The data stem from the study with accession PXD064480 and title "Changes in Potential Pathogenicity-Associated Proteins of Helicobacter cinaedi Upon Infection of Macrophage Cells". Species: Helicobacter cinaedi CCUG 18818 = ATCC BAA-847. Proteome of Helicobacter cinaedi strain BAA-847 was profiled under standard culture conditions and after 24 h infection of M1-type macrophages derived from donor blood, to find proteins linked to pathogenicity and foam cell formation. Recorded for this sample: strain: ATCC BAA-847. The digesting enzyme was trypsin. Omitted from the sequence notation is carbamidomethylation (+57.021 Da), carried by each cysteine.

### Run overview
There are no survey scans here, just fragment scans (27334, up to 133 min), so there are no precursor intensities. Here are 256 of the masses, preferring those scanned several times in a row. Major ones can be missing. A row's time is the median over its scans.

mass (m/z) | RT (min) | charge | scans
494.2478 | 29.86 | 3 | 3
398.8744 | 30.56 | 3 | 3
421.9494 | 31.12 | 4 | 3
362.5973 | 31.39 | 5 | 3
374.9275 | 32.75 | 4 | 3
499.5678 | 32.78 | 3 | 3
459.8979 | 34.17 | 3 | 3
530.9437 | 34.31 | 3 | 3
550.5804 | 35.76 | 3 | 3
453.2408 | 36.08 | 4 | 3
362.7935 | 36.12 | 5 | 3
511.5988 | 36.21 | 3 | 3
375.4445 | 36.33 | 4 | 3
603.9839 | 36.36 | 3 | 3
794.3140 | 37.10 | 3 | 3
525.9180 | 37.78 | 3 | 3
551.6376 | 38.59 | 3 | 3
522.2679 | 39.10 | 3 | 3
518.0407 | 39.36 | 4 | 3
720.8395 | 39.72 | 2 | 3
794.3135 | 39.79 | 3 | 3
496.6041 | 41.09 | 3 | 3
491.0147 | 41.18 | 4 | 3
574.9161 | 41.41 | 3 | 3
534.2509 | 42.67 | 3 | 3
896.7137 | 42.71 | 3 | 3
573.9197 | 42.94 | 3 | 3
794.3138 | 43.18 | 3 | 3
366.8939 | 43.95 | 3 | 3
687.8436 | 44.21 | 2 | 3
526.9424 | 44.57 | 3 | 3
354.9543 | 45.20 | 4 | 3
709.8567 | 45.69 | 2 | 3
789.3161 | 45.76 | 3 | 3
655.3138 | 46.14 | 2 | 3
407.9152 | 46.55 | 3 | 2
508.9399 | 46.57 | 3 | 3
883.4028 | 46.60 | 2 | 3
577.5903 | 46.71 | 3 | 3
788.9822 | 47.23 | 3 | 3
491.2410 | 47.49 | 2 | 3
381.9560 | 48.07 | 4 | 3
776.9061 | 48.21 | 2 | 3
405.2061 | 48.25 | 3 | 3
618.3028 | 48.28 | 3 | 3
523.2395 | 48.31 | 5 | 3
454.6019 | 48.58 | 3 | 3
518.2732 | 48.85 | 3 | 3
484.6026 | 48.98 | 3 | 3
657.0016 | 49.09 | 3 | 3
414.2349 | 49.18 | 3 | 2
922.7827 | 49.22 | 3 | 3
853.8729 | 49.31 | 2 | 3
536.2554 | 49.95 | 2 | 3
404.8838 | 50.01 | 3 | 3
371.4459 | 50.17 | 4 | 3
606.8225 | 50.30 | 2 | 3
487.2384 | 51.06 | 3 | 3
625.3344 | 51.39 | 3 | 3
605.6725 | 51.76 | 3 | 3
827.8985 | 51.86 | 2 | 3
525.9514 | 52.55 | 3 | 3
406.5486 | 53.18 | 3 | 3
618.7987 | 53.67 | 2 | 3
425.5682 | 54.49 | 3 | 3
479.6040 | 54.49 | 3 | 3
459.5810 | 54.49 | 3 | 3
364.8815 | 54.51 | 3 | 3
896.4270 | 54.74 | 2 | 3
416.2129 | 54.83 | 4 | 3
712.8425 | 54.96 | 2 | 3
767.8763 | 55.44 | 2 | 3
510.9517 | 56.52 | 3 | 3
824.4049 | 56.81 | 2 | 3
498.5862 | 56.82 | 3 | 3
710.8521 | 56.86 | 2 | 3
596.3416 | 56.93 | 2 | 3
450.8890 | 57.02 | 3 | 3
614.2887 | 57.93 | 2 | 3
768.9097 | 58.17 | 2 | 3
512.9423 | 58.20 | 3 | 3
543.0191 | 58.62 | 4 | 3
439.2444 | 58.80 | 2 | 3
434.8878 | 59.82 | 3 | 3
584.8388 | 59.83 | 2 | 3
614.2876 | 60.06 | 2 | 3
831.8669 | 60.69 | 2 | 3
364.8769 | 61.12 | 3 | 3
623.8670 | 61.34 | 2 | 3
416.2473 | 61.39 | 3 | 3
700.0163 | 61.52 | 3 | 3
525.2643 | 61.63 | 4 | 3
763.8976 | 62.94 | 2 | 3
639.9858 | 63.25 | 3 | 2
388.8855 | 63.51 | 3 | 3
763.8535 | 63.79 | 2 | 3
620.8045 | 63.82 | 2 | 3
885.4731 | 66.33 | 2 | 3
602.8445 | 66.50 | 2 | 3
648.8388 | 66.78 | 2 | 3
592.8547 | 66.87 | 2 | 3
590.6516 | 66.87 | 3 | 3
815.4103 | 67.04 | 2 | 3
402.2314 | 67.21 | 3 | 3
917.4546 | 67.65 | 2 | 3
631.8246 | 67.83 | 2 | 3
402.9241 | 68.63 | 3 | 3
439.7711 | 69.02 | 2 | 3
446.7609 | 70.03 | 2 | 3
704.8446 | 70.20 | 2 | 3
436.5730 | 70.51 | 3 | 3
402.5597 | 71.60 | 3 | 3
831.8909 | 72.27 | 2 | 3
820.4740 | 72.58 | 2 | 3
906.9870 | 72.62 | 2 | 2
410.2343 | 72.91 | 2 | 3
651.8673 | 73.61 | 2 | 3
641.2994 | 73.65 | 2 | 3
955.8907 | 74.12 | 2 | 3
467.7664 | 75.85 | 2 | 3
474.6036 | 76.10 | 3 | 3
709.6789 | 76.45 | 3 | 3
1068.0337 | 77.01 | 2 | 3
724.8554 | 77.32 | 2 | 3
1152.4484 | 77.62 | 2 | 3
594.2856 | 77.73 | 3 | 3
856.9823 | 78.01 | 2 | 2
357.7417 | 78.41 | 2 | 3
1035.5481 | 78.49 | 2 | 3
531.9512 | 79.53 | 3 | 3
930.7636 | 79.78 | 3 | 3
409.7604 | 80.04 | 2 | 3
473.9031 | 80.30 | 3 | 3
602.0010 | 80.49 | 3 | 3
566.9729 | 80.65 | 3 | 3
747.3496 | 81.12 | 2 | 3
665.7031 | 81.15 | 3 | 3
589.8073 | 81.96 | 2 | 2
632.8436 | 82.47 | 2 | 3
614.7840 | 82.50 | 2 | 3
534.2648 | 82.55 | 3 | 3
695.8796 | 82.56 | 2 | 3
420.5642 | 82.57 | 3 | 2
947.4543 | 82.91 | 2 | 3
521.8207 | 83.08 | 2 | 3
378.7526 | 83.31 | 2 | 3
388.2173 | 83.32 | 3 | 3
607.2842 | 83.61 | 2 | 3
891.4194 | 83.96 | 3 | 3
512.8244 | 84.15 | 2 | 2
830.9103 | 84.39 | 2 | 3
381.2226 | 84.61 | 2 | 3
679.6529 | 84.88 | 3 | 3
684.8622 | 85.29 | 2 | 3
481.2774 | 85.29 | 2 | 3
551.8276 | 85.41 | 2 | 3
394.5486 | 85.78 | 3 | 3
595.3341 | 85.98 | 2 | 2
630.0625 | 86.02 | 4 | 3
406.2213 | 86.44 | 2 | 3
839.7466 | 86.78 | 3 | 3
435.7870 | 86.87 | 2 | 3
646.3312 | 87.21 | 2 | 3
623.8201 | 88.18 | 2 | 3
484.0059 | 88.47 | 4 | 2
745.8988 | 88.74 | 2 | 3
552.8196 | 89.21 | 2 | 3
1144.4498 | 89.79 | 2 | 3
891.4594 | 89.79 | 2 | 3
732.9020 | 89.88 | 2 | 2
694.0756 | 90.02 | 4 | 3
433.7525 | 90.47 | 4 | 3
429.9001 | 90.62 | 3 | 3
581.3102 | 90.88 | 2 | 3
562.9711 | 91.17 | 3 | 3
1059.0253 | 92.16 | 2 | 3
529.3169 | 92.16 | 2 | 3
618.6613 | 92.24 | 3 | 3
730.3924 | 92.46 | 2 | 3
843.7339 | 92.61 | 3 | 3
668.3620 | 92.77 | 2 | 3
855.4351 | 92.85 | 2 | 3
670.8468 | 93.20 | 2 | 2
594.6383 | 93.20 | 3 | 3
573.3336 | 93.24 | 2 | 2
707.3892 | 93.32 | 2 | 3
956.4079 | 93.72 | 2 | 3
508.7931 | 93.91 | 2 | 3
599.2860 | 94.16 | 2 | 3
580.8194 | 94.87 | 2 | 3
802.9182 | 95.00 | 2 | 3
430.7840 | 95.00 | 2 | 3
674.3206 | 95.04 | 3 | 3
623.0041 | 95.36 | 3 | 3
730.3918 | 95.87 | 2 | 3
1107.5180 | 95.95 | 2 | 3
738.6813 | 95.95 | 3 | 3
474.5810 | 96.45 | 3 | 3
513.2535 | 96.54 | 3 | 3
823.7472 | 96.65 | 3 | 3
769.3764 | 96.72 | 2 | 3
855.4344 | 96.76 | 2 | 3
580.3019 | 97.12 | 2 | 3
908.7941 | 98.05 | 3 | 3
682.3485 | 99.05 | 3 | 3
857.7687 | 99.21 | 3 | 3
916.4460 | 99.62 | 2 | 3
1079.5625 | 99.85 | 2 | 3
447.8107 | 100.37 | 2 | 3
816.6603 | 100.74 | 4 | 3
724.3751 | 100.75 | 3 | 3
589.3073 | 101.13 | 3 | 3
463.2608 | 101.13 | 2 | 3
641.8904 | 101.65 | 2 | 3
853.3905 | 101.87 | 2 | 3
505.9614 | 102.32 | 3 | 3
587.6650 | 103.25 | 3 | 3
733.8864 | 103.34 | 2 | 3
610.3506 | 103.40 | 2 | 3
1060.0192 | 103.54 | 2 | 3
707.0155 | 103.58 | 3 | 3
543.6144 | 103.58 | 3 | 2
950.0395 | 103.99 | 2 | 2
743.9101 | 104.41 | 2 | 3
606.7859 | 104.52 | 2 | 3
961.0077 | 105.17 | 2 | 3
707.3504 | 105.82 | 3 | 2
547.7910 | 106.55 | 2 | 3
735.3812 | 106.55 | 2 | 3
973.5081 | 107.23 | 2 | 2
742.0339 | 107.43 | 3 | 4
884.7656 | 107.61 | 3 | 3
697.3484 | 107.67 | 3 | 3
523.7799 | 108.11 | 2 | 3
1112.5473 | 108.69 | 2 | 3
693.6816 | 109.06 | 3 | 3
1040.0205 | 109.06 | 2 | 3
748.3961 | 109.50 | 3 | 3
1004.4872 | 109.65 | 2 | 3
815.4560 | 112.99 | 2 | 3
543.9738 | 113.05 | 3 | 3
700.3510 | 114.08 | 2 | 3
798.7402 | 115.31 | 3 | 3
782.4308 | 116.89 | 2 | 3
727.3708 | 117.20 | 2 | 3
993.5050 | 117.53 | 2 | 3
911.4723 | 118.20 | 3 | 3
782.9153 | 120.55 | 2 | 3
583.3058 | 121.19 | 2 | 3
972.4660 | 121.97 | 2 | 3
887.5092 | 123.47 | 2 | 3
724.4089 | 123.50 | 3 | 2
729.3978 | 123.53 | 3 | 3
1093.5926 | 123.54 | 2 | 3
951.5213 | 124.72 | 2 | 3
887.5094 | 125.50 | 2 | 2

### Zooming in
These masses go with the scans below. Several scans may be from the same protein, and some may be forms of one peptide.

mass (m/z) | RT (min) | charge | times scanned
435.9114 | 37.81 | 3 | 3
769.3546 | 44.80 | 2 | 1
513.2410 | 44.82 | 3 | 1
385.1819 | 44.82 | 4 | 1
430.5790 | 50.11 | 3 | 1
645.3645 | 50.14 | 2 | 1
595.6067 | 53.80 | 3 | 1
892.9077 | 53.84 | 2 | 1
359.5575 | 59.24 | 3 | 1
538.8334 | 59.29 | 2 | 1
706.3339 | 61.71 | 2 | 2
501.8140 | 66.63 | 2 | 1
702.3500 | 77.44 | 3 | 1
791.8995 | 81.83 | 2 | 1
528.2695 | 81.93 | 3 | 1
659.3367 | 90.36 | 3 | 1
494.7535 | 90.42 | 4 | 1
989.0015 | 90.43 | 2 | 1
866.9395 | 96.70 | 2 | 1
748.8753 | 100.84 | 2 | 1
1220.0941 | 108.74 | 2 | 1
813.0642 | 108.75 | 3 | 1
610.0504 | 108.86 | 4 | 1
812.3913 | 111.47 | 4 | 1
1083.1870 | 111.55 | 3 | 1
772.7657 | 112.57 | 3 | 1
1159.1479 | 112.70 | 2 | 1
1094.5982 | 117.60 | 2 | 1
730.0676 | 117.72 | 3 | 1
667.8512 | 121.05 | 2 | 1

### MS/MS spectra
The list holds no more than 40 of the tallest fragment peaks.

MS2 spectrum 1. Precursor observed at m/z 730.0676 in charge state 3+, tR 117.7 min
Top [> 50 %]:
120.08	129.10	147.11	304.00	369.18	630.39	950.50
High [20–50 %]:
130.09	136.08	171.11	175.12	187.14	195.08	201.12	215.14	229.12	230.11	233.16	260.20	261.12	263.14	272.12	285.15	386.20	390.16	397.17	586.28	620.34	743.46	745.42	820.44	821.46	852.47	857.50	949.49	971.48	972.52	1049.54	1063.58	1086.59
Matched peaks: 129.10: y1-H2O, 130.09: y1-NH3, 136.08: imm(Y), 147.11: y1, 171.11: b2, 260.20: y2, 272.12: internal GDV, 285.15: b3, 369.18: b4-NH3, 386.20: b4, 390.16: internal PYE, 630.39: y6, 743.46: y7, 857.50: y8, 971.48: b9-H2O
Candidate sequences:
  LGNTPYELTLTQNLGDVVLK: 0.90
Protein: Membrane protein insertase YidC (yidC, A0AAI8MNE4)

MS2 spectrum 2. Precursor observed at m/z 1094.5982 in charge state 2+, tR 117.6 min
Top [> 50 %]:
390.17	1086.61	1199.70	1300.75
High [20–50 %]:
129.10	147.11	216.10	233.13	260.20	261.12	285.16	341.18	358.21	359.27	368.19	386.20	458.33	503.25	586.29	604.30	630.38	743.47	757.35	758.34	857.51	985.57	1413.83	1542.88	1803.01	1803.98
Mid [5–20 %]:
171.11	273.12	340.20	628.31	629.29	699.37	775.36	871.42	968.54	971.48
Same neutral mass as scan 1, in a different charge state and at about the same time. Shared peaks include that scan's b2, b3, b4, y1, y2, y6, y7 and y8.
Matched peaks: 129.10: y1-H2O, 147.11: y1, 171.11: b2, 216.10: internal NT, 233.13: internal PY-CO, 260.20: y2, 261.12: internal PY, 273.12: internal GNT, 285.16: b3, 358.21: a4, 359.27: y3, 368.19: b4-H2O, 386.20: b4, 390.17: internal PYE, 458.33: y4, 503.25: internal PYEL, 604.30: internal PYELT, 628.31: b6-H2O, 629.29: b6-NH3, 630.38: y6, 743.47: y7, 757.35: b7-H2O, 758.34: b7-NH3, 775.36: b7, 857.51: y8, 871.42: b8-NH3, 968.54: y9-NH3, 971.48: b9-H2O, 985.57: y9, 1086.61: y10, 1199.70: y11, 1300.75: y12, 1413.83: y13, 1542.88: y14
Candidate sequences:
  LGNTPYELTLTQNLGDVVLK: 0.99
Protein: Membrane protein insertase YidC (yidC, A0AAI8MNE4)

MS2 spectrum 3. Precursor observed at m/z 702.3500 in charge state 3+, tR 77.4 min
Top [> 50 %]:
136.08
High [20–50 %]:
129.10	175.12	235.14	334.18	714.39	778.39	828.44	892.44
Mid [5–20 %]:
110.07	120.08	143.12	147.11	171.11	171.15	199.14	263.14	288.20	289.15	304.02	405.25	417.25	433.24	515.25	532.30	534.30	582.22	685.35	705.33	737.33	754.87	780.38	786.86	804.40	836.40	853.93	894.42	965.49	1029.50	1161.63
Matched peaks: 110.07: imm(H), 136.08: imm(Y), 143.12: a2, 171.11: b2, 171.15: internal VV-CO, 175.12: y1, 199.14: internal VV, 235.14: internal YV-CO, 263.14: internal YV, 334.18: b3, 405.25: a4, 433.24: b4, 515.25: y8^2+, 534.30: y4, 705.33: y13-CH4SO^2+, 714.39: y6-CH4SO, 737.33: y13^2+, 754.87: y14-CH4SO^2+, 778.39: y6, 786.86: y14^2+, 804.40: y15-CH4SO^2+, 828.44: y7-CH4SO, 836.40: y15^2+, 892.44: y7, 965.49: y8-CH4SO, 1029.50: y8
Candidate sequences:
  GLYVVVSGDNAHNPM(+15.99)PYVR via the M+1 peak: 0.99
Protein: Membrane protein insertase YidC (yidC, A0AAI8MNE4)

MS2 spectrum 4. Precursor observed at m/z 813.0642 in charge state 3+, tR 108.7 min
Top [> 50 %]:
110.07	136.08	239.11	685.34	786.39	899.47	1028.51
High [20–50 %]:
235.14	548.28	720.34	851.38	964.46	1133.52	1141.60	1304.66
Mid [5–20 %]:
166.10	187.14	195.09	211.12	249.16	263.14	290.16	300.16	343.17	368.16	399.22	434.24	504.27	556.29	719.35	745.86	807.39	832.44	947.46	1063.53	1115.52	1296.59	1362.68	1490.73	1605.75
Matched peaks: 110.07: imm(H), 136.08: imm(Y), 211.12: a2, 239.11: b2, 343.17: y6^2+, 368.16: internal GFY, 434.24: y4, 548.28: y5, 556.29: b5, 685.34: y6, 719.35: b6, 745.86: y13^2+, 786.39: y7, 807.39: precursor-NH3^3+, 832.44: b7, 899.47: y8, 947.46: b8, 1028.51: y9, 1115.52: b10-H2O, 1133.52: b10, 1141.60: y10, 1296.59: b11, 1304.66: y11, 1490.73: y13, 1605.75: y14
Candidate sequences:
  HTIGFYLDGEYLELTHNATSR: 0.99
Protein: 4-hydroxy-tetrahydrodipicolinate reductase (dapB, A0AAI8MNQ4)

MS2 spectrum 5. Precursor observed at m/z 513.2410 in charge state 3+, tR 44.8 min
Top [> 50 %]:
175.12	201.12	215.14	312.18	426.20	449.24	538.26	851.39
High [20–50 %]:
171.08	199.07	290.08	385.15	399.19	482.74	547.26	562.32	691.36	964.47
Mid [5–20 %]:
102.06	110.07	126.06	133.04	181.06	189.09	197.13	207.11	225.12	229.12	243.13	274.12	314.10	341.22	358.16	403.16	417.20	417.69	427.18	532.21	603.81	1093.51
Matched peaks: 102.06: a1, 110.07: imm(H), 133.04: imm(C(cam)), 175.12: y1, 189.09: a2, 199.07: b2-H2O, 201.12: internal DI-CO, 215.14: internal IE-CO, 225.12: y3^2+, 229.12: internal DI, 243.13: internal IE, 274.12: internal IC, 290.08: internal CE, 312.18: y2, 314.10: b3-H2O, 358.16: internal DIE, 385.15: internal EIC-H2O, 403.16: internal EIC, 417.20: y6-H2O^2+, 417.69: y6-NH3^2+, 426.20: y6^2+, 427.18: b4-H2O, 449.24: y3, 482.74: y7^2+, 532.21: internal EICE, 538.26: y8-H2O^2+, 547.26: y8^2+, 562.32: y4, 603.81: y9^2+, 691.36: y5, 851.39: y6, 964.47: y7
Candidate sequences:
  ESDIEICEIHHR: 0.99
Protein: 4-hydroxy-tetrahydrodipicolinate reductase (dapB, A0AAI8MNQ4)

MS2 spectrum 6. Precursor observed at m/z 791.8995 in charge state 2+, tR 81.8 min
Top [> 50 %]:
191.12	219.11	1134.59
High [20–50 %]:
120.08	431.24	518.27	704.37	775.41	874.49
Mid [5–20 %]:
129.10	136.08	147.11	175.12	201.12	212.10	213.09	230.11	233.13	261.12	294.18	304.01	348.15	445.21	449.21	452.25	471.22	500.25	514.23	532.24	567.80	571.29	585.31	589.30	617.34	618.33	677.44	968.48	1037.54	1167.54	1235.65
Matched peaks: 120.08: imm(F), 129.10: y1-H2O, 136.08: imm(Y), 147.11: y1, 191.12: a2, 219.11: b2, 233.13: internal PY-CO, 261.12: internal PY, 294.18: y2, 348.15: b3, 431.24: y3, 449.21: b4, 500.25: y4-H2O, 518.27: y4, 567.80: y10^2+, 617.34: y5, 618.33: y11^2+, 704.37: y6, 775.41: y7, 874.49: y8, 1037.54: y9, 1134.59: y10, 1235.65: y11
Candidate sequences:
  AFETPYVASVSHFK: 0.99
Protein: Membrane protein insertase YidC (yidC, A0AAI8MNE4)

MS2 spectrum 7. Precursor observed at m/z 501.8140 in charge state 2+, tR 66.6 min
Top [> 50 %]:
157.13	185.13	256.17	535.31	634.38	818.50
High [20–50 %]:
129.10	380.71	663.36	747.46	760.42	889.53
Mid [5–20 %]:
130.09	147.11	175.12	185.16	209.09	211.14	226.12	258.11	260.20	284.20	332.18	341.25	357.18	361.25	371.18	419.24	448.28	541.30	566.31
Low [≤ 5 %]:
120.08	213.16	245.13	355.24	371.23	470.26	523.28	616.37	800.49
Matched peaks: 129.10: y1-H2O, 130.09: y1-NH3, 147.11: y1, 157.13: a2, 185.13: b2, 185.16: internal LV-CO, 213.16: internal LV, 256.17: b3, 260.20: y2, 284.20: internal ALV, 361.25: y3, 371.23: internal ALVS, 448.28: y4, 535.31: y5, 616.37: y6-H2O, 634.38: y6, 747.46: y7, 800.49: y8-H2O, 818.50: y8, 889.53: y9
Candidate sequences:
  IAALVSSTLK: 0.99
Protein: 4-hydroxy-tetrahydrodipicolinate reductase (dapB, A0AAI8MNQ4)

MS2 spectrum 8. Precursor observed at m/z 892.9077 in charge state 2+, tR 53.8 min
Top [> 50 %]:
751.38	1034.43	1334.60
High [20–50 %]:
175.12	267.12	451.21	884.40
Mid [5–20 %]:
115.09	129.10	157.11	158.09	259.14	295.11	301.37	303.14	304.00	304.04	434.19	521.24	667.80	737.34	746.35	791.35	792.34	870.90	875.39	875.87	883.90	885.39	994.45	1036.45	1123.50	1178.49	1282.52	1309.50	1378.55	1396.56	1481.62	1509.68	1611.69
Matched peaks: 157.11: y1-H2O, 158.09: y1-NH3, 175.12: y1, 259.14: y2-NH3, 267.12: a2, 295.11: b2, 434.19: b3-NH3, 451.21: b3, 667.80: y12^2+, 737.34: y13-NH3^2+, 751.38: y7, 791.35: b6, 883.90: precursor-H2O^2+, 884.40: precursor-NH3^2+, 994.45: y9, 1034.43: b8, 1123.50: y10, 1178.49: b10, 1334.60: y12, 1378.55: b12-H2O, 1396.56: b12
Candidate sequences:
  MYRPNEQDSGMSLTR: 0.99
Protein: Membrane protein insertase YidC (yidC, A0AAI8MNE4)

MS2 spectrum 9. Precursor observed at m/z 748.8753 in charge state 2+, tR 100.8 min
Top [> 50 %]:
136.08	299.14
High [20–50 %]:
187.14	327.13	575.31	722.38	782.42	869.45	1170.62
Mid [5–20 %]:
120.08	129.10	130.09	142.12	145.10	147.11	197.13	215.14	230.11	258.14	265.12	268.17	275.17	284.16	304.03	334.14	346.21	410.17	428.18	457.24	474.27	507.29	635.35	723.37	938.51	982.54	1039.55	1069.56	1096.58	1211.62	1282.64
Matched peaks: 120.08: imm(F), 129.10: y1-H2O, 130.09: y1-NH3, 136.08: imm(Y), 147.11: y1, 230.11: internal TQ, 258.14: y2-NH3, 265.12: internal YT, 275.17: y2, 299.14: a2, 327.13: b2, 346.21: y3, 410.17: b3-H2O, 428.18: b3, 457.24: y4-NH3, 474.27: y4, 575.31: y5, 722.38: y6, 869.45: y7, 982.54: y8, 1069.56: y9, 1170.62: y10
Candidate sequences:
  YYTSLFFTQAQK: 0.99
Protein: Membrane protein insertase YidC (yidC, A0AAI8MNE4)
Probably mixed in: ITADGTGVFQNFVK, 2+, precursor 748.89. Ions: 215.14: b2, 507.29: y4, 635.35: y5, 782.42: y6, 938.51: y8, 1096.58: y10, 1282.64: y12

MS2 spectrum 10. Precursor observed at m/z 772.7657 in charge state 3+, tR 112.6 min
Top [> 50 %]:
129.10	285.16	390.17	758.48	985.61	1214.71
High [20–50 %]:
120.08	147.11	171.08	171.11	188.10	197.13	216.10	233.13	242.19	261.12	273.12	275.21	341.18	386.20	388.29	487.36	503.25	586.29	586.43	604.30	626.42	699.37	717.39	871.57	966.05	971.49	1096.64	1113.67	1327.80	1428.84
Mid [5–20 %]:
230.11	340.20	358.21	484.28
Relative to scan 2, this peptide measures about 128.09 Da heavier. Shared peaks include that scan's b2, b3, b4 and y1. Shifted by that mass: scan 2's y2 to 388.29 (y3 here), y3 to 487.36 (y4 here), y4 to 586.43 (y5 here), y6 to 758.48 (y7 here), y7 to 871.57 (y8 here).
Matched peaks: 129.10: y1-H2O, 147.11: y1, 171.11: b2, 188.10: internal NT-CO, 216.10: internal NT, 230.11: internal TQ, 233.13: internal PY-CO, 242.19: internal LK, 261.12: internal PY, 273.12: internal GNT, 275.21: y2, 285.16: b3, 358.21: a4, 386.20: b4, 388.29: y3, 390.17: internal PYE, 487.36: y4, 503.25: internal PYEL, 586.43: y5, 604.30: internal PYELT, 717.39: internal PYELTL, 758.48: y7, 871.57: y8, 966.05: y17^2+, 971.49: b9-H2O, 985.61: y9, 1096.64: y10-NH3, 1113.67: y10, 1214.71: y11, 1327.80: y12, 1428.84: y13
Candidate sequences:
  LGNTPYELTLTQNLGDVVLKK: 0.99
Protein: Membrane protein insertase YidC (yidC, A0AAI8MNE4)

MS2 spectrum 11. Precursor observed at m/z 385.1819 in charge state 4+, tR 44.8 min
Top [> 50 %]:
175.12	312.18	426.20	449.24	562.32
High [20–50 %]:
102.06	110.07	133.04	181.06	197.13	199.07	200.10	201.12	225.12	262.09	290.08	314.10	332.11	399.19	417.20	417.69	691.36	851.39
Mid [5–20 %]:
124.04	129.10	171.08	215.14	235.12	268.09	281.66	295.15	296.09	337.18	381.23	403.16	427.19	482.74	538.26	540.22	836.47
The same neutral mass as scan 5, at another charge and at about the same time. The peaks in common include that scan's y2, y3, y3^2+, y4, y5, y6, y6^2+ and y7^2+.
Matched peaks: 102.06: a1, 110.07: imm(H), 133.04: imm(C(cam)), 175.12: y1, 199.07: b2-H2O, 225.12: y3^2+, 262.09: internal CE-CO, 281.66: y4^2+, 290.08: internal CE, 295.15: y2-NH3, 312.18: y2, 314.10: b3-H2O, 332.11: b3, 337.18: y5-H2O^2+, 403.16: internal EIC, 417.20: y6-H2O^2+, 417.69: y6-NH3^2+, 426.20: y6^2+, 449.24: y3, 482.74: y7^2+, 538.26: y8-H2O^2+, 540.22: internal CEIH, 562.32: y4, 691.36: y5, 851.39: y6
Candidate sequences:
  ESDIEICEIHHR: 0.99
Protein: 4-hydroxy-tetrahydrodipicolinate reductase (dapB, A0AAI8MNQ4)

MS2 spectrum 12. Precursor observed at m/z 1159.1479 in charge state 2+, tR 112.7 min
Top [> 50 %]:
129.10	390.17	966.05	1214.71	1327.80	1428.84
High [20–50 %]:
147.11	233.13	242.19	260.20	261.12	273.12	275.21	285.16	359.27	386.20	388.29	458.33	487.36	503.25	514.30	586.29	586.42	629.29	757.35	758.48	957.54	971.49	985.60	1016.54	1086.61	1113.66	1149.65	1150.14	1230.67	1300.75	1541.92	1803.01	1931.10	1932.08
Matched peaks: 129.10: y1-H2O, 147.11: y1, 233.13: internal PY-CO, 242.19: internal LK, 261.12: internal PY, 273.12: internal GNT, 275.21: y2, 285.16: b3, 386.20: b4, 388.29: y3, 390.17: internal PYE, 487.36: y4, 503.25: internal PYEL, 586.42: y5, 629.29: b6-NH3, 757.35: b7-H2O, 758.48: y7, 957.54: y17-NH3^2+, 966.05: y17^2+, 971.49: b9-H2O, 985.60: y9, 1113.66: y10, 1149.65: precursor-H2O^2+, 1150.14: precursor-NH3^2+, 1214.71: y11, 1327.80: y12, 1428.84: y13, 1541.92: y14
Candidate sequences:
  LGNTPYELTLTQNLGDVVLKK via the M+1 peak: 0.99
Protein: Membrane protein insertase YidC (yidC, A0AAI8MNE4)

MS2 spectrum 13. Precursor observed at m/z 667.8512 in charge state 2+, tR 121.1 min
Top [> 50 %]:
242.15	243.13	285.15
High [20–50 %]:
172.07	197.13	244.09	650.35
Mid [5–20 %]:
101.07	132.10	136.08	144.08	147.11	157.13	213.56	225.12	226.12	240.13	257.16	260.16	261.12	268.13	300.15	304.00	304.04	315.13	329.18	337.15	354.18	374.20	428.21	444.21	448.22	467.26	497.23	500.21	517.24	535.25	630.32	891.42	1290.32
Matched peaks: 101.07: imm(Q), 132.10: y1, 136.08: imm(Y), 144.08: a2, 172.07: b2, 242.15: y2-H2O, 243.13: y2-NH3, 244.09: internal QD, 257.16: a3, 260.16: y2, 268.13: b3-NH3, 285.15: b3, 300.15: internal DAL, 315.13: internal QDA, 329.18: internal SIQ, 428.21: internal IQDA, 444.21: internal SIQD, 448.22: b4, 517.24: b5-H2O, 535.25: b5, 630.32: b6-H2O, 891.42: b8
Candidate sequences:
  NGLYSIQDALQL: 0.99
Protein: 4-hydroxy-tetrahydrodipicolinate reductase (dapB, A0AAI8MNQ4)

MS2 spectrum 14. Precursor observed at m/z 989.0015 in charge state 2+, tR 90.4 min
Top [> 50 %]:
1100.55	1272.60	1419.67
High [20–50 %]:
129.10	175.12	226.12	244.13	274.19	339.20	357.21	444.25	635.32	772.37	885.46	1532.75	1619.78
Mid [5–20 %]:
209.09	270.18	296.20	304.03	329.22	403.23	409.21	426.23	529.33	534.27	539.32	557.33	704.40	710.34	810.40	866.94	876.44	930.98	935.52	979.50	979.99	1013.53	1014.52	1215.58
Matched peaks: 175.12: y1, 226.12: b2-H2O, 244.13: b2, 274.19: y2, 329.22: a3, 339.20: b3-H2O, 357.21: b3, 403.23: y3, 426.23: b4-H2O, 444.25: b4, 529.33: a5, 534.27: y4, 539.32: b5-H2O, 557.33: b5, 635.32: y5, 704.40: b6, 710.34: y12^2+, 772.37: y6, 810.40: y14^2+, 866.94: y15^2+, 876.44: b8, 885.46: y7, 930.98: y16^2+, 979.50: precursor-H2O^2+, 979.99: precursor-NH3^2+, 1013.53: y8, 1100.55: y9, 1215.58: y10, 1272.60: y11, 1419.67: y12, 1532.75: y13, 1619.78: y14
Candidate sequences:
  DKLSLFGDSQLHTMEVR via the M+1 peak: 0.99
Protein: Membrane protein insertase YidC (yidC, A0AAI8MNE4)

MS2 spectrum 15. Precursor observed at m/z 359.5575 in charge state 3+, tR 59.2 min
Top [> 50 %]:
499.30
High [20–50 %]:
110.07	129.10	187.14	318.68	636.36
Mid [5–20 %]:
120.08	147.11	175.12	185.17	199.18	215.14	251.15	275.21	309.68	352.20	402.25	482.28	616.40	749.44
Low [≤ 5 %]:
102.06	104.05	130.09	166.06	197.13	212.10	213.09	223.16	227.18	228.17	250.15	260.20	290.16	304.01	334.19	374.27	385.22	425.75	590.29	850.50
Matched peaks: 110.07: imm(H), 175.12: y1, 187.14: internal LT-CO, 197.13: internal LT-H2O, 199.18: a2, 212.10: internal PN, 215.14: internal LT, 223.16: internal IH-CO, 227.18: b2, 250.15: y4^2+, 251.15: internal IH, 318.68: y5^2+, 334.19: internal TIH-H2O, 352.20: internal TIH, 385.22: y3-NH3, 402.25: y3, 425.75: y7^2+, 499.30: y4, 636.36: y5, 749.44: y6
Candidate sequences:
  ILTIHPNLR: 0.99
Protein: Membrane protein insertase YidC (yidC, A0AAI8MNE4)

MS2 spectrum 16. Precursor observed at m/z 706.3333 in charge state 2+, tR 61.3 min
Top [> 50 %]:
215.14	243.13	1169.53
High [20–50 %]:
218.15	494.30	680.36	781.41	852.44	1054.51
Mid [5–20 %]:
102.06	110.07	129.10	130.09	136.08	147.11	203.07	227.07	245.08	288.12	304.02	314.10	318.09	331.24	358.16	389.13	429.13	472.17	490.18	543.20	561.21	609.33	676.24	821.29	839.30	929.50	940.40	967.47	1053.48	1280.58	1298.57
Matched peaks: 102.06: imm(E), 129.10: y1-H2O, 130.09: y1-NH3, 136.08: imm(Y), 147.11: y1, 203.07: internal DS, 215.14: a2, 218.15: y2, 227.07: internal ED-H2O, 243.13: b2, 245.08: internal ED, 288.12: internal DAT, 318.09: internal DSD, 331.24: y3, 358.16: b3, 389.13: internal DSDA, 494.30: y4, 609.33: y5, 680.36: y6, 781.41: y7, 852.44: y8, 967.47: y9, 1054.51: y10, 1169.53: y11, 1298.57: y12
Candidate sequences:
  IEDSDATADYLAK: 0.99
Protein: Membrane protein insertase YidC (yidC, A0AAI8MNE4)

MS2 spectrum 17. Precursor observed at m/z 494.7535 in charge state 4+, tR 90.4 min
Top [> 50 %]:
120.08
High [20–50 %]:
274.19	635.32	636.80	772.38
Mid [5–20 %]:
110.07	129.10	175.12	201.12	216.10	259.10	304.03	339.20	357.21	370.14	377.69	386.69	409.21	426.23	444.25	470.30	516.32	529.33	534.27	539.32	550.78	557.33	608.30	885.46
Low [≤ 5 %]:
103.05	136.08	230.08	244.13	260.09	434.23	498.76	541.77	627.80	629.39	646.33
Matched peaks: 110.07: imm(H), 120.08: imm(F), 175.12: y1, 201.12: internal LS, 216.10: internal SQ, 244.13: b2, 260.09: internal GDS, 274.19: y2, 339.20: b3-H2O, 357.21: b3, 377.69: y6-H2O^2+, 386.69: y6^2+, 426.23: b4-H2O, 434.23: y7-H2O^2+, 444.25: b4, 498.76: y8-NH3^2+, 529.33: a5, 534.27: y4, 539.32: b5-H2O, 541.77: y9-H2O^2+, 550.78: y9^2+, 557.33: b5, 608.30: y10^2+, 627.80: y11-H2O^2+, 635.32: y5, 636.80: y11^2+, 772.38: y6, 885.46: y7
Candidate sequences:
  DKLSLFGDSQLHTMEVR: 0.99
Protein: Membrane protein insertase YidC (yidC, A0AAI8MNE4)

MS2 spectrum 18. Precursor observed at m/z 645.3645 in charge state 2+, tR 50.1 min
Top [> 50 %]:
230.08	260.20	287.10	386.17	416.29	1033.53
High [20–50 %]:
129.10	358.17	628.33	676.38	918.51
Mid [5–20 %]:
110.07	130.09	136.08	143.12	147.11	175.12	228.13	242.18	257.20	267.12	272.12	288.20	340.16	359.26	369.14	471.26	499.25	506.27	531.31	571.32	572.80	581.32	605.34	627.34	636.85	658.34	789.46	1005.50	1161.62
Matched peaks: 175.12: y1, 257.20: b2, 288.20: y2, 506.27: y4, 572.80: y10-NH3^2+, 581.32: y10^2+, 605.34: y5, 636.85: precursor-NH3^2+, 676.38: y6, 789.46: y7, 918.51: y8, 1033.53: y9, 1161.62: y10
Candidate sequences:
  KKDEIAVMSLR: 0.99
Protein: 4-hydroxy-tetrahydrodipicolinate reductase (dapB, A0AAI8MNQ4)

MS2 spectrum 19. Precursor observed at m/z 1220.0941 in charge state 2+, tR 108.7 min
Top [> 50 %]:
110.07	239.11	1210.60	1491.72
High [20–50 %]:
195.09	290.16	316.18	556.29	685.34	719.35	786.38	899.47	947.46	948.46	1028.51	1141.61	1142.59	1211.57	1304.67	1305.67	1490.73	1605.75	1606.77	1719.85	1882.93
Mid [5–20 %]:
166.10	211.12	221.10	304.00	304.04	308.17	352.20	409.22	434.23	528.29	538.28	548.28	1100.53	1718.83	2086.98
Matched peaks: 110.07: imm(H), 211.12: a2, 221.10: b2-H2O, 239.11: b2, 352.20: b3, 409.22: b4, 434.23: y4, 528.29: a5, 538.28: b5-H2O, 548.28: y5, 556.29: b5, 685.34: y6, 719.35: b6, 786.38: y7, 899.47: y8, 947.46: b8, 948.46: b8 iso1, 1028.51: y9, 1141.61: y10, 1304.67: y11, 1305.67: y11 iso1, 1490.73: y13, 1491.72: y13 iso1, 1605.75: y14, 1606.77: y14 iso1, 1718.83: y15
Candidate sequences:
  HTIGFYLDGEYLELTHNATSR via the M+2 peak: 0.99
Protein: 4-hydroxy-tetrahydrodipicolinate reductase (dapB, A0AAI8MNQ4)

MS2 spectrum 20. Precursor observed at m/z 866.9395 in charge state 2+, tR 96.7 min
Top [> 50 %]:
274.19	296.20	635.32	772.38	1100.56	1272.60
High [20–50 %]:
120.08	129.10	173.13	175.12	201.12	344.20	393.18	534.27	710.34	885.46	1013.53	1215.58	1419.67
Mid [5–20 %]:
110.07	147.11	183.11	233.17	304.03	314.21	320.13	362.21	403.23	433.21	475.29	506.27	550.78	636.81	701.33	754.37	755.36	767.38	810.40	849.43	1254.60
Relative to scan 17, this peptide measures about 243.12 Da lighter. Recurring here: scan 17's y1, y2, y4, y5, y6, y7, y9^2+ and y11^2+. Shifted by that mass: that scan's b4 to 201.12 (b2 here), b5 to 314.21 (b3 here).
Matched peaks: 110.07: imm(H), 120.08: imm(F), 173.13: a2, 175.12: y1, 183.11: b2-H2O, 201.12: b2, 274.19: y2, 296.20: b3-H2O, 314.21: b3, 320.13: internal FGD, 403.23: y3, 433.21: internal LFGD, 534.27: y4, 550.78: y9^2+, 635.32: y5, 636.81: y11^2+, 701.33: y12-H2O^2+, 710.34: y12^2+, 754.37: y6-H2O, 755.36: y6-NH3, 772.38: y6, 810.40: y14^2+, 885.46: y7, 1013.53: y8, 1100.56: y9, 1215.58: y10, 1254.60: y11-H2O, 1272.60: y11, 1419.67: y12
Candidate sequences:
  LSLFGDSQLHTMEVR: 0.99
Protein: Membrane protein insertase YidC (yidC, A0AAI8MNE4)

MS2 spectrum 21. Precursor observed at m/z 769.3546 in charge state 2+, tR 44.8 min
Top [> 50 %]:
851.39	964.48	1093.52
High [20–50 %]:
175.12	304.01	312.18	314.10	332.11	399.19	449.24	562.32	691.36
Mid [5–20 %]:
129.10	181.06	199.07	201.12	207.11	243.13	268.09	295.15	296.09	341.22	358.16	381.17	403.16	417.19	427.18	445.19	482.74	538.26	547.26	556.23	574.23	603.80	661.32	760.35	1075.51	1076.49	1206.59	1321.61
The same neutral mass as scan 11, at another charge and at about the same time. Shared peaks include scan 11's b3, y1, y2, y3, y4, y5, y6 and y7^2+.
Matched peaks: 175.12: y1, 199.07: b2-H2O, 243.13: internal IE, 295.15: y2-NH3, 312.18: y2, 314.10: b3-H2O, 332.11: b3, 358.16: internal DIE, 403.16: internal EIC, 417.19: y6-H2O^2+, 427.18: b4-H2O, 445.19: b4, 449.24: y3, 482.74: y7^2+, 538.26: y8-H2O^2+, 547.26: y8^2+, 556.23: b5-H2O, 562.32: y4, 574.23: b5, 603.80: y9^2+, 661.32: y10^2+, 691.36: y5, 760.35: precursor-H2O^2+, 851.39: y6, 964.48: y7, 1075.51: y8-H2O, 1076.49: y8-NH3, 1093.52: y8, 1206.59: y9, 1321.61: y10
Candidate sequences:
  ESDIEICEIHHR: 0.99
Protein: 4-hydroxy-tetrahydrodipicolinate reductase (dapB, A0AAI8MNQ4)

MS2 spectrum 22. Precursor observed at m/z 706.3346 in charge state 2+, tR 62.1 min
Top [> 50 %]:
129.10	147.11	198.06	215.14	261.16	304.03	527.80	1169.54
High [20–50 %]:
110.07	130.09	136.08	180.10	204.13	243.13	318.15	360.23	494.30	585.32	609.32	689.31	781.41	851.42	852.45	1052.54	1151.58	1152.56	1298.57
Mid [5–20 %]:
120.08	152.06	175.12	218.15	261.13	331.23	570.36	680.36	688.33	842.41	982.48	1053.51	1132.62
Same precursor as scan 16. The peaks in common include that scan's y3, y4, y5, y6, y7, y8, y11 and y12.
Matched peaks: 129.10: y1-H2O, 130.09: y1-NH3, 136.08: imm(Y), 147.11: y1, 215.14: a2, 218.15: y2, 243.13: b2, 331.23: y3, 494.30: y4, 609.32: y5, 680.36: y6, 781.41: y7, 852.45: y8, 1169.54: y11, 1298.57: y12
Candidate sequences:
  IEDSDATADYLAK: 0.99
Protein: Membrane protein insertase YidC (yidC, A0AAI8MNE4)

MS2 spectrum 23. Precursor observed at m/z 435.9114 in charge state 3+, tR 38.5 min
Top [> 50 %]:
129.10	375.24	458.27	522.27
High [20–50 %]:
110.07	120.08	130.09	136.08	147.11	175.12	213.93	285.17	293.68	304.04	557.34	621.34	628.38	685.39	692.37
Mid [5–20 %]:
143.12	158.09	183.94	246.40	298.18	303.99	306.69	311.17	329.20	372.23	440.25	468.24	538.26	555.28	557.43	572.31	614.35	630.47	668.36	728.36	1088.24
Against scan 18, the neutral mass is about 16.00 Da heavier. The peaks in common include scan 18's y1. Shifted by that mass: scan 18's y4 to 522.27, y5 to 621.34, y6 to 692.37.
Matched peaks: 129.10: b2^2+, 158.09: y1-NH3, 175.12: y1, 311.17: y5^2+, 372.23: b3, 375.24: y3, 458.27: y4-CH4SO, 522.27: y4, 557.34: y5-CH4SO, 614.35: b5, 621.34: y5, 628.38: y6-CH4SO, 668.36: b6-NH3, 685.39: b6, 692.37: y6
Candidate sequences:
  KKDEIAVM(+15.99)SLR: 0.99
Protein: 4-hydroxy-tetrahydrodipicolinate reductase (dapB, A0AAI8MNQ4)

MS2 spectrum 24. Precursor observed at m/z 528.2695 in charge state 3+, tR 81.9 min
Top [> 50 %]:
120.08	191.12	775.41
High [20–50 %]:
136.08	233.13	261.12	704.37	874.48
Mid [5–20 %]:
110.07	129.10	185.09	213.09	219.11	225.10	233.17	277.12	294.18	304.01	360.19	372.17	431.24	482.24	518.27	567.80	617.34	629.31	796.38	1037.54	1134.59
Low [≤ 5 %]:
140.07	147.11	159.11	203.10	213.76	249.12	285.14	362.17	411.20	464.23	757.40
Same neutral mass as scan 6, in a different charge state and at about the same time. Shared peaks include scan 6's y4, y5, y6, y7, y8, y9, y10 and y10^2+.
Matched peaks: 110.07: imm(H), 120.08: imm(F), 129.10: y1-H2O, 136.08: imm(Y), 147.11: y1, 191.12: a2, 219.11: b2, 225.10: internal SH, 233.13: internal PY-CO, 249.12: internal FE-CO, 261.12: internal PY, 277.12: internal FE, 285.14: internal HF, 294.18: y2, 360.19: internal PYV, 372.17: internal SHF, 411.20: internal SVSH, 431.24: y3, 518.27: y4, 567.80: y10^2+, 617.34: y5, 704.37: y6, 757.40: y7-H2O, 775.41: y7, 874.48: y8, 1037.54: y9, 1134.59: y10
Candidate sequences:
  AFETPYVASVSHFK: 0.99
Protein: Membrane protein insertase YidC (yidC, A0AAI8MNE4)

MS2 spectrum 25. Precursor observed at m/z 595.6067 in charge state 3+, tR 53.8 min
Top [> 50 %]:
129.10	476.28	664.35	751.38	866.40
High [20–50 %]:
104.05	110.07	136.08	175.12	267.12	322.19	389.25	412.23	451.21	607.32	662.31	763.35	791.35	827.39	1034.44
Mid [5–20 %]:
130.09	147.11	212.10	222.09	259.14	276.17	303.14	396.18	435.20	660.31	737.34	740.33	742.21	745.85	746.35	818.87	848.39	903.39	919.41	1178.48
Same neutral mass as scan 8, in a different charge state and at about the same time. The peaks in common include scan 8's b3, b6, b8, y1 and y7.
Matched peaks: 104.05: imm(M), 136.08: imm(Y), 175.12: y1, 212.10: internal PN, 259.14: y2-NH3, 267.12: a2, 276.17: y2, 389.25: y3, 396.18: b6^2+, 451.21: b3, 476.28: y4, 607.32: y5, 662.31: b5, 664.35: y6, 737.34: y13-NH3^2+, 745.85: y13^2+, 746.35: y13^2+ iso1, 751.38: y7, 763.35: a6, 791.35: b6, 818.87: y14-NH3^2+, 827.39: y14^2+, 848.39: y8-H2O, 866.40: y8, 919.41: b7, 1034.44: b8
Candidate sequences:
  MYRPNEQDSGMSLTR: 0.99
Protein: Membrane protein insertase YidC (yidC, A0AAI8MNE4)

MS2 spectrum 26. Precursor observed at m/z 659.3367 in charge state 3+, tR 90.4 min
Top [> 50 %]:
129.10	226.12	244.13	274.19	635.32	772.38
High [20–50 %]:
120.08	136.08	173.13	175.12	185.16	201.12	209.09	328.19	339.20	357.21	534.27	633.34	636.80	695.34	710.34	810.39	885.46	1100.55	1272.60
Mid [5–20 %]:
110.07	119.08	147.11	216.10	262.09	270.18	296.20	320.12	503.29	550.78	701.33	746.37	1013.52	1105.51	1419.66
Same neutral mass as scan 17, in a different charge state and at about the same time. Shared peaks include scan 17's y1, y2, y4, y5, y6, y7, y9^2+ and y11^2+.
Matched peaks: 110.07: imm(H), 120.08: imm(F), 173.13: internal LS-CO, 175.12: y1, 201.12: internal LS, 216.10: internal SQ, 226.12: b2-H2O, 244.13: b2, 274.19: y2, 320.12: internal FGD, 339.20: b3-H2O, 357.21: b3, 534.27: y4, 550.78: y9^2+, 635.32: y5, 636.80: y11^2+, 701.33: y12-H2O^2+, 710.34: y12^2+, 772.38: y6, 810.39: y14^2+, 885.46: y7, 1013.52: y8, 1100.55: y9, 1272.60: y11, 1419.66: y12
Candidate sequences:
  DKLSLFGDSQLHTMEVR: 0.99
Protein: Membrane protein insertase YidC (yidC, A0AAI8MNE4)

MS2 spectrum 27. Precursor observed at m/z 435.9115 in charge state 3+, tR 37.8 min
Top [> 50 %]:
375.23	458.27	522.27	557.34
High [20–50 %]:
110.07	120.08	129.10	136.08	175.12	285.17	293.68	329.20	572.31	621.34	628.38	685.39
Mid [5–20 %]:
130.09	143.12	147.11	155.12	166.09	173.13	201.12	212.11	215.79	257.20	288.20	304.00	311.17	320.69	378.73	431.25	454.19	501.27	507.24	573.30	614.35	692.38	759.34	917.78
Same precursor as scan 23. Recurring here: scan 23's b5, b6, y1, y3, y4, y5, y5^2+ and y6.
Matched peaks: 129.10: b2^2+, 173.13: internal SL-CO, 175.12: y1, 201.12: internal SL, 257.20: b2, 288.20: y2, 311.17: y5^2+, 375.23: y3, 458.27: y4-CH4SO, 501.27: b4, 522.27: y4, 557.34: y5-CH4SO, 614.35: b5, 621.34: y5, 628.38: y6-CH4SO, 685.39: b6, 692.38: y6
Candidate sequences:
  KKDEIAVM(+15.99)SLR: 0.99
Protein: 4-hydroxy-tetrahydrodipicolinate reductase (dapB, A0AAI8MNQ4)

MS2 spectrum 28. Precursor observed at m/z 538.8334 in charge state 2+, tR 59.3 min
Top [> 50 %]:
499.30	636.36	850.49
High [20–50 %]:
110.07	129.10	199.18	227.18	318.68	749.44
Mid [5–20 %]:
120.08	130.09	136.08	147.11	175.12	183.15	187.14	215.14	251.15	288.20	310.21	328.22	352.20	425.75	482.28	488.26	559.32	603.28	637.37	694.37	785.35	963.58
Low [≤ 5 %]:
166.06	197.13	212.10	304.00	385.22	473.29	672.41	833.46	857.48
The same neutral mass as scan 15, in a different charge state and at about the same time. Shared peaks include that scan's b2, y1, y4, y5, y5^2+, y6 and y7^2+.
Matched peaks: 110.07: imm(H), 175.12: y1, 187.14: internal LT-CO, 197.13: internal LT-H2O, 199.18: a2, 212.10: internal PN, 215.14: internal LT, 227.18: b2, 251.15: internal IH, 288.20: y2, 310.21: b3-H2O, 318.68: y5^2+, 328.22: b3, 352.20: internal TIH, 385.22: y3-NH3, 425.75: y7^2+, 473.29: y8-H2O^2+, 499.30: y4, 636.36: y5, 749.44: y6, 833.46: y7-NH3, 850.49: y7, 963.58: y8
Candidate sequences:
  ILTIHPNLR: 0.99
Protein: Membrane protein insertase YidC (yidC, A0AAI8MNE4)

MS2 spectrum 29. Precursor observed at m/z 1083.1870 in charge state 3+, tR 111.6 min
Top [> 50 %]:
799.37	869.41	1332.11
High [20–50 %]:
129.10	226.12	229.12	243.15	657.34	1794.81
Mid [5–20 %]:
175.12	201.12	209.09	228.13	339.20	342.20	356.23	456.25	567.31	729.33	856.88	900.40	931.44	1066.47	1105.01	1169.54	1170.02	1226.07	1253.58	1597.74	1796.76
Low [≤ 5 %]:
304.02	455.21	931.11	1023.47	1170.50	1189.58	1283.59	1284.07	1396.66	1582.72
Matched peaks: 175.12: y1, 201.12: a2, 228.13: internal LN, 229.12: b2, 243.15: internal NK, 342.20: b3, 356.23: internal LNK, 455.21: internal PDIE, 456.25: b4, 567.31: b5-NH3, 657.34: y5, 799.37: y14^2+, 856.88: y15^2+, 869.41: y7, 900.40: y16^2+, 1023.47: y18^2+, 1105.01: y19^2+, 1189.58: b21^2+, 1226.07: y21^2+, 1253.58: y11, 1283.59: y22^2+, 1332.11: y23^2+, 1597.74: y14
Candidate sequences:
  VELNKPDIEYFVSN(+0.98)GMRPTADPDTYAFR via the M+1 peak: 0.90
Protein: Membrane protein insertase YidC (yidC, A0AAI8MNE4)

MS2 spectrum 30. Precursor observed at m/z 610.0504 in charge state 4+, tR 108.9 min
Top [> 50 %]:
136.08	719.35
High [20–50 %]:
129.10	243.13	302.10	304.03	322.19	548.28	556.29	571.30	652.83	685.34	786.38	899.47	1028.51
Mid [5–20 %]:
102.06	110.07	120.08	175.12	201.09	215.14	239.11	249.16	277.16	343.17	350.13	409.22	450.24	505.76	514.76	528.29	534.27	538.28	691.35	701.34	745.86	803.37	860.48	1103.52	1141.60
Same neutral mass as scan 4, at another charge and at about the same time. Recurring here: scan 4's y5, y6, y6^2+, y7, y8, y9, y10 and y13^2+.
Matched peaks: 102.06: imm(E), 110.07: imm(H), 120.08: imm(F), 136.08: imm(Y), 175.12: y1, 215.14: internal TI, 239.11: b2, 243.13: internal LE, 249.16: internal YL-CO, 277.16: internal YL, 302.10: internal DGE, 343.17: y6^2+, 350.13: internal GEY, 409.22: b4, 450.24: y8^2+, 505.76: y9-H2O^2+, 514.76: y9^2+, 528.29: a5, 538.28: b5-H2O, 548.28: y5, 556.29: b5, 571.30: y10^2+, 652.83: y11^2+, 685.34: y6, 691.35: a6, 701.34: b6-H2O, 719.35: b6, 745.86: y13^2+, 786.38: y7, 803.37: y14^2+, 899.47: y8, 1028.51: y9, 1141.60: y10
Candidate sequences:
  HTIGFYLDGEYLELTHNATSR: 0.99
Protein: 4-hydroxy-tetrahydrodipicolinate reductase (dapB, A0AAI8MNQ4)

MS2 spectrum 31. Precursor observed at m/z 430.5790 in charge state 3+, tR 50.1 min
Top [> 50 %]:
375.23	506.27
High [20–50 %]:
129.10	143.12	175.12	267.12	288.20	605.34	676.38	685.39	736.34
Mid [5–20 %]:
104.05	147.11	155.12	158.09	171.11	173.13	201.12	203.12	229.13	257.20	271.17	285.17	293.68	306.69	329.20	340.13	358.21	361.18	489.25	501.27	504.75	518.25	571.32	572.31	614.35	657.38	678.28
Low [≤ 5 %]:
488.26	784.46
Same neutral mass as scan 18, at another charge and at about the same time. Recurring here: that scan's b2, y1, y2, y4, y5 and y6.
Matched peaks: 104.05: imm(M), 129.10: b2^2+, 143.12: internal AV-CO, 158.09: y1-NH3, 171.11: internal AV, 173.13: internal SL-CO, 175.12: y1, 201.12: internal SL, 257.20: b2, 271.17: y2-NH3, 288.20: y2, 358.21: y3-NH3, 375.23: y3, 488.26: y4-H2O, 489.25: y4-NH3, 501.27: b4, 506.27: y4, 572.31: y10-H2O^2+, 605.34: y5, 614.35: b5, 676.38: y6, 685.39: b6, 784.46: b7
Candidate sequences:
  KKDEIAVMSLR: 0.99
Protein: 4-hydroxy-tetrahydrodipicolinate reductase (dapB, A0AAI8MNQ4)

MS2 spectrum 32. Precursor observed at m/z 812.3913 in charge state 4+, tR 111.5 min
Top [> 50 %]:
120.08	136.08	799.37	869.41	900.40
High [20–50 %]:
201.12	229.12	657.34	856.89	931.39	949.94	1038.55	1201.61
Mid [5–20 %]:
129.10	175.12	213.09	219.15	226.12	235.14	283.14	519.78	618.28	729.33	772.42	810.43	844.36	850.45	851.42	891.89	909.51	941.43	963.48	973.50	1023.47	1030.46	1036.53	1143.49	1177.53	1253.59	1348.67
Matched peaks: 120.08: imm(F), 136.08: imm(Y), 175.12: y1, 201.12: a2, 213.09: internal PD, 229.12: b2, 519.78: b9^2+, 618.28: y11-H2O^2+, 657.34: y5, 799.37: y14^2+, 856.89: y15^2+, 869.41: y7, 891.89: y16-NH3^2+, 900.40: y16^2+, 909.51: b8, 941.43: y17-NH3^2+, 949.94: y17^2+, 1023.47: y18^2+, 1038.55: b9, 1201.61: b10, 1253.59: y11, 1348.67: b11
Candidate sequences:
  VELNKPDIEYFVSN(+0.98)GMRPTADPDTYAFR: 0.90
Protein: Membrane protein insertase YidC (yidC, A0AAI8MNE4)

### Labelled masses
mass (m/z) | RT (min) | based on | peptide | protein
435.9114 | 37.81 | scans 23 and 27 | KKDEIAVM(+15.99)SLR | dapB
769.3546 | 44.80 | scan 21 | ESDIEICEIHHR | dapB
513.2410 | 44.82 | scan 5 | ESDIEICEIHHR | dapB
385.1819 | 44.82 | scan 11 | ESDIEICEIHHR | dapB
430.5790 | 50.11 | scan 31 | KKDEIAVMSLR | dapB
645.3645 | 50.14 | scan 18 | KKDEIAVMSLR | dapB
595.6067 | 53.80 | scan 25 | MYRPNEQDSGMSLTR | yidC
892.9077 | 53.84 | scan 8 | MYRPNEQDSGMSLTR | yidC
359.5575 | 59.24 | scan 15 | ILTIHPNLR | yidC
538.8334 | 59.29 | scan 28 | ILTIHPNLR | yidC
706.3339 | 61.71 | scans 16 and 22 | IEDSDATADYLAK | yidC
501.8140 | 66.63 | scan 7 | IAALVSSTLK | dapB
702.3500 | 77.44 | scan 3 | GLYVVVSGDNAHNPM(+15.99)PYVR via the M+1 peak | yidC
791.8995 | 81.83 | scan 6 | AFETPYVASVSHFK | yidC
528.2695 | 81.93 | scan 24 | AFETPYVASVSHFK | yidC
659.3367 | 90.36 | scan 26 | DKLSLFGDSQLHTMEVR | yidC
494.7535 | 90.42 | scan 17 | DKLSLFGDSQLHTMEVR | yidC
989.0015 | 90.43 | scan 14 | DKLSLFGDSQLHTMEVR via the M+1 peak | yidC
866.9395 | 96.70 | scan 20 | LSLFGDSQLHTMEVR | yidC
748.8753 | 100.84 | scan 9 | YYTSLFFTQAQK | yidC
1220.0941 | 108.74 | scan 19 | HTIGFYLDGEYLELTHNATSR via the M+2 peak | dapB
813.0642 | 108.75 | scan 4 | HTIGFYLDGEYLELTHNATSR | dapB
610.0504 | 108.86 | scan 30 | HTIGFYLDGEYLELTHNATSR | dapB
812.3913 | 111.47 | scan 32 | VELNKPDIEYFVSN(+0.98)GMRPTADPDTYAFR | yidC
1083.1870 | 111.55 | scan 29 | VELNKPDIEYFVSN(+0.98)GMRPTADPDTYAFR via the M+1 peak | yidC
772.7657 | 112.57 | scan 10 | LGNTPYELTLTQNLGDVVLKK | yidC
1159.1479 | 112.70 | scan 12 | LGNTPYELTLTQNLGDVVLKK via the M+1 peak | yidC
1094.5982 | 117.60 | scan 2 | LGNTPYELTLTQNLGDVVLK | yidC
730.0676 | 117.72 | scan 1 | LGNTPYELTLTQNLGDVVLK | yidC
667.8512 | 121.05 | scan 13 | NGLYSIQDALQL | dapB

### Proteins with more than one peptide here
- Scans 1, 2, 3, 6, 8, 9, 10, 12, 14, 15, 16, 17, 20, 22, 24, 25, 26, 28, 29 and 32: 11 peptides of Membrane protein insertase YidC (yidC, A0AAI8MNE4). These scans cover residues 1-15, 152-168, 178-221, 226-253, 268-280 and 297-327 of its 599 residues.
- Scans 4, 5, 7, 11, 13, 18, 19, 21, 23, 27, 30 and 31: 5 peptides of 4-hydroxy-tetrahydrodipicolinate reductase (dapB, A0AAI8MNQ4). These scans cover residues 125-146, 187-197, 205-225 and 244-255 of its 255 residues.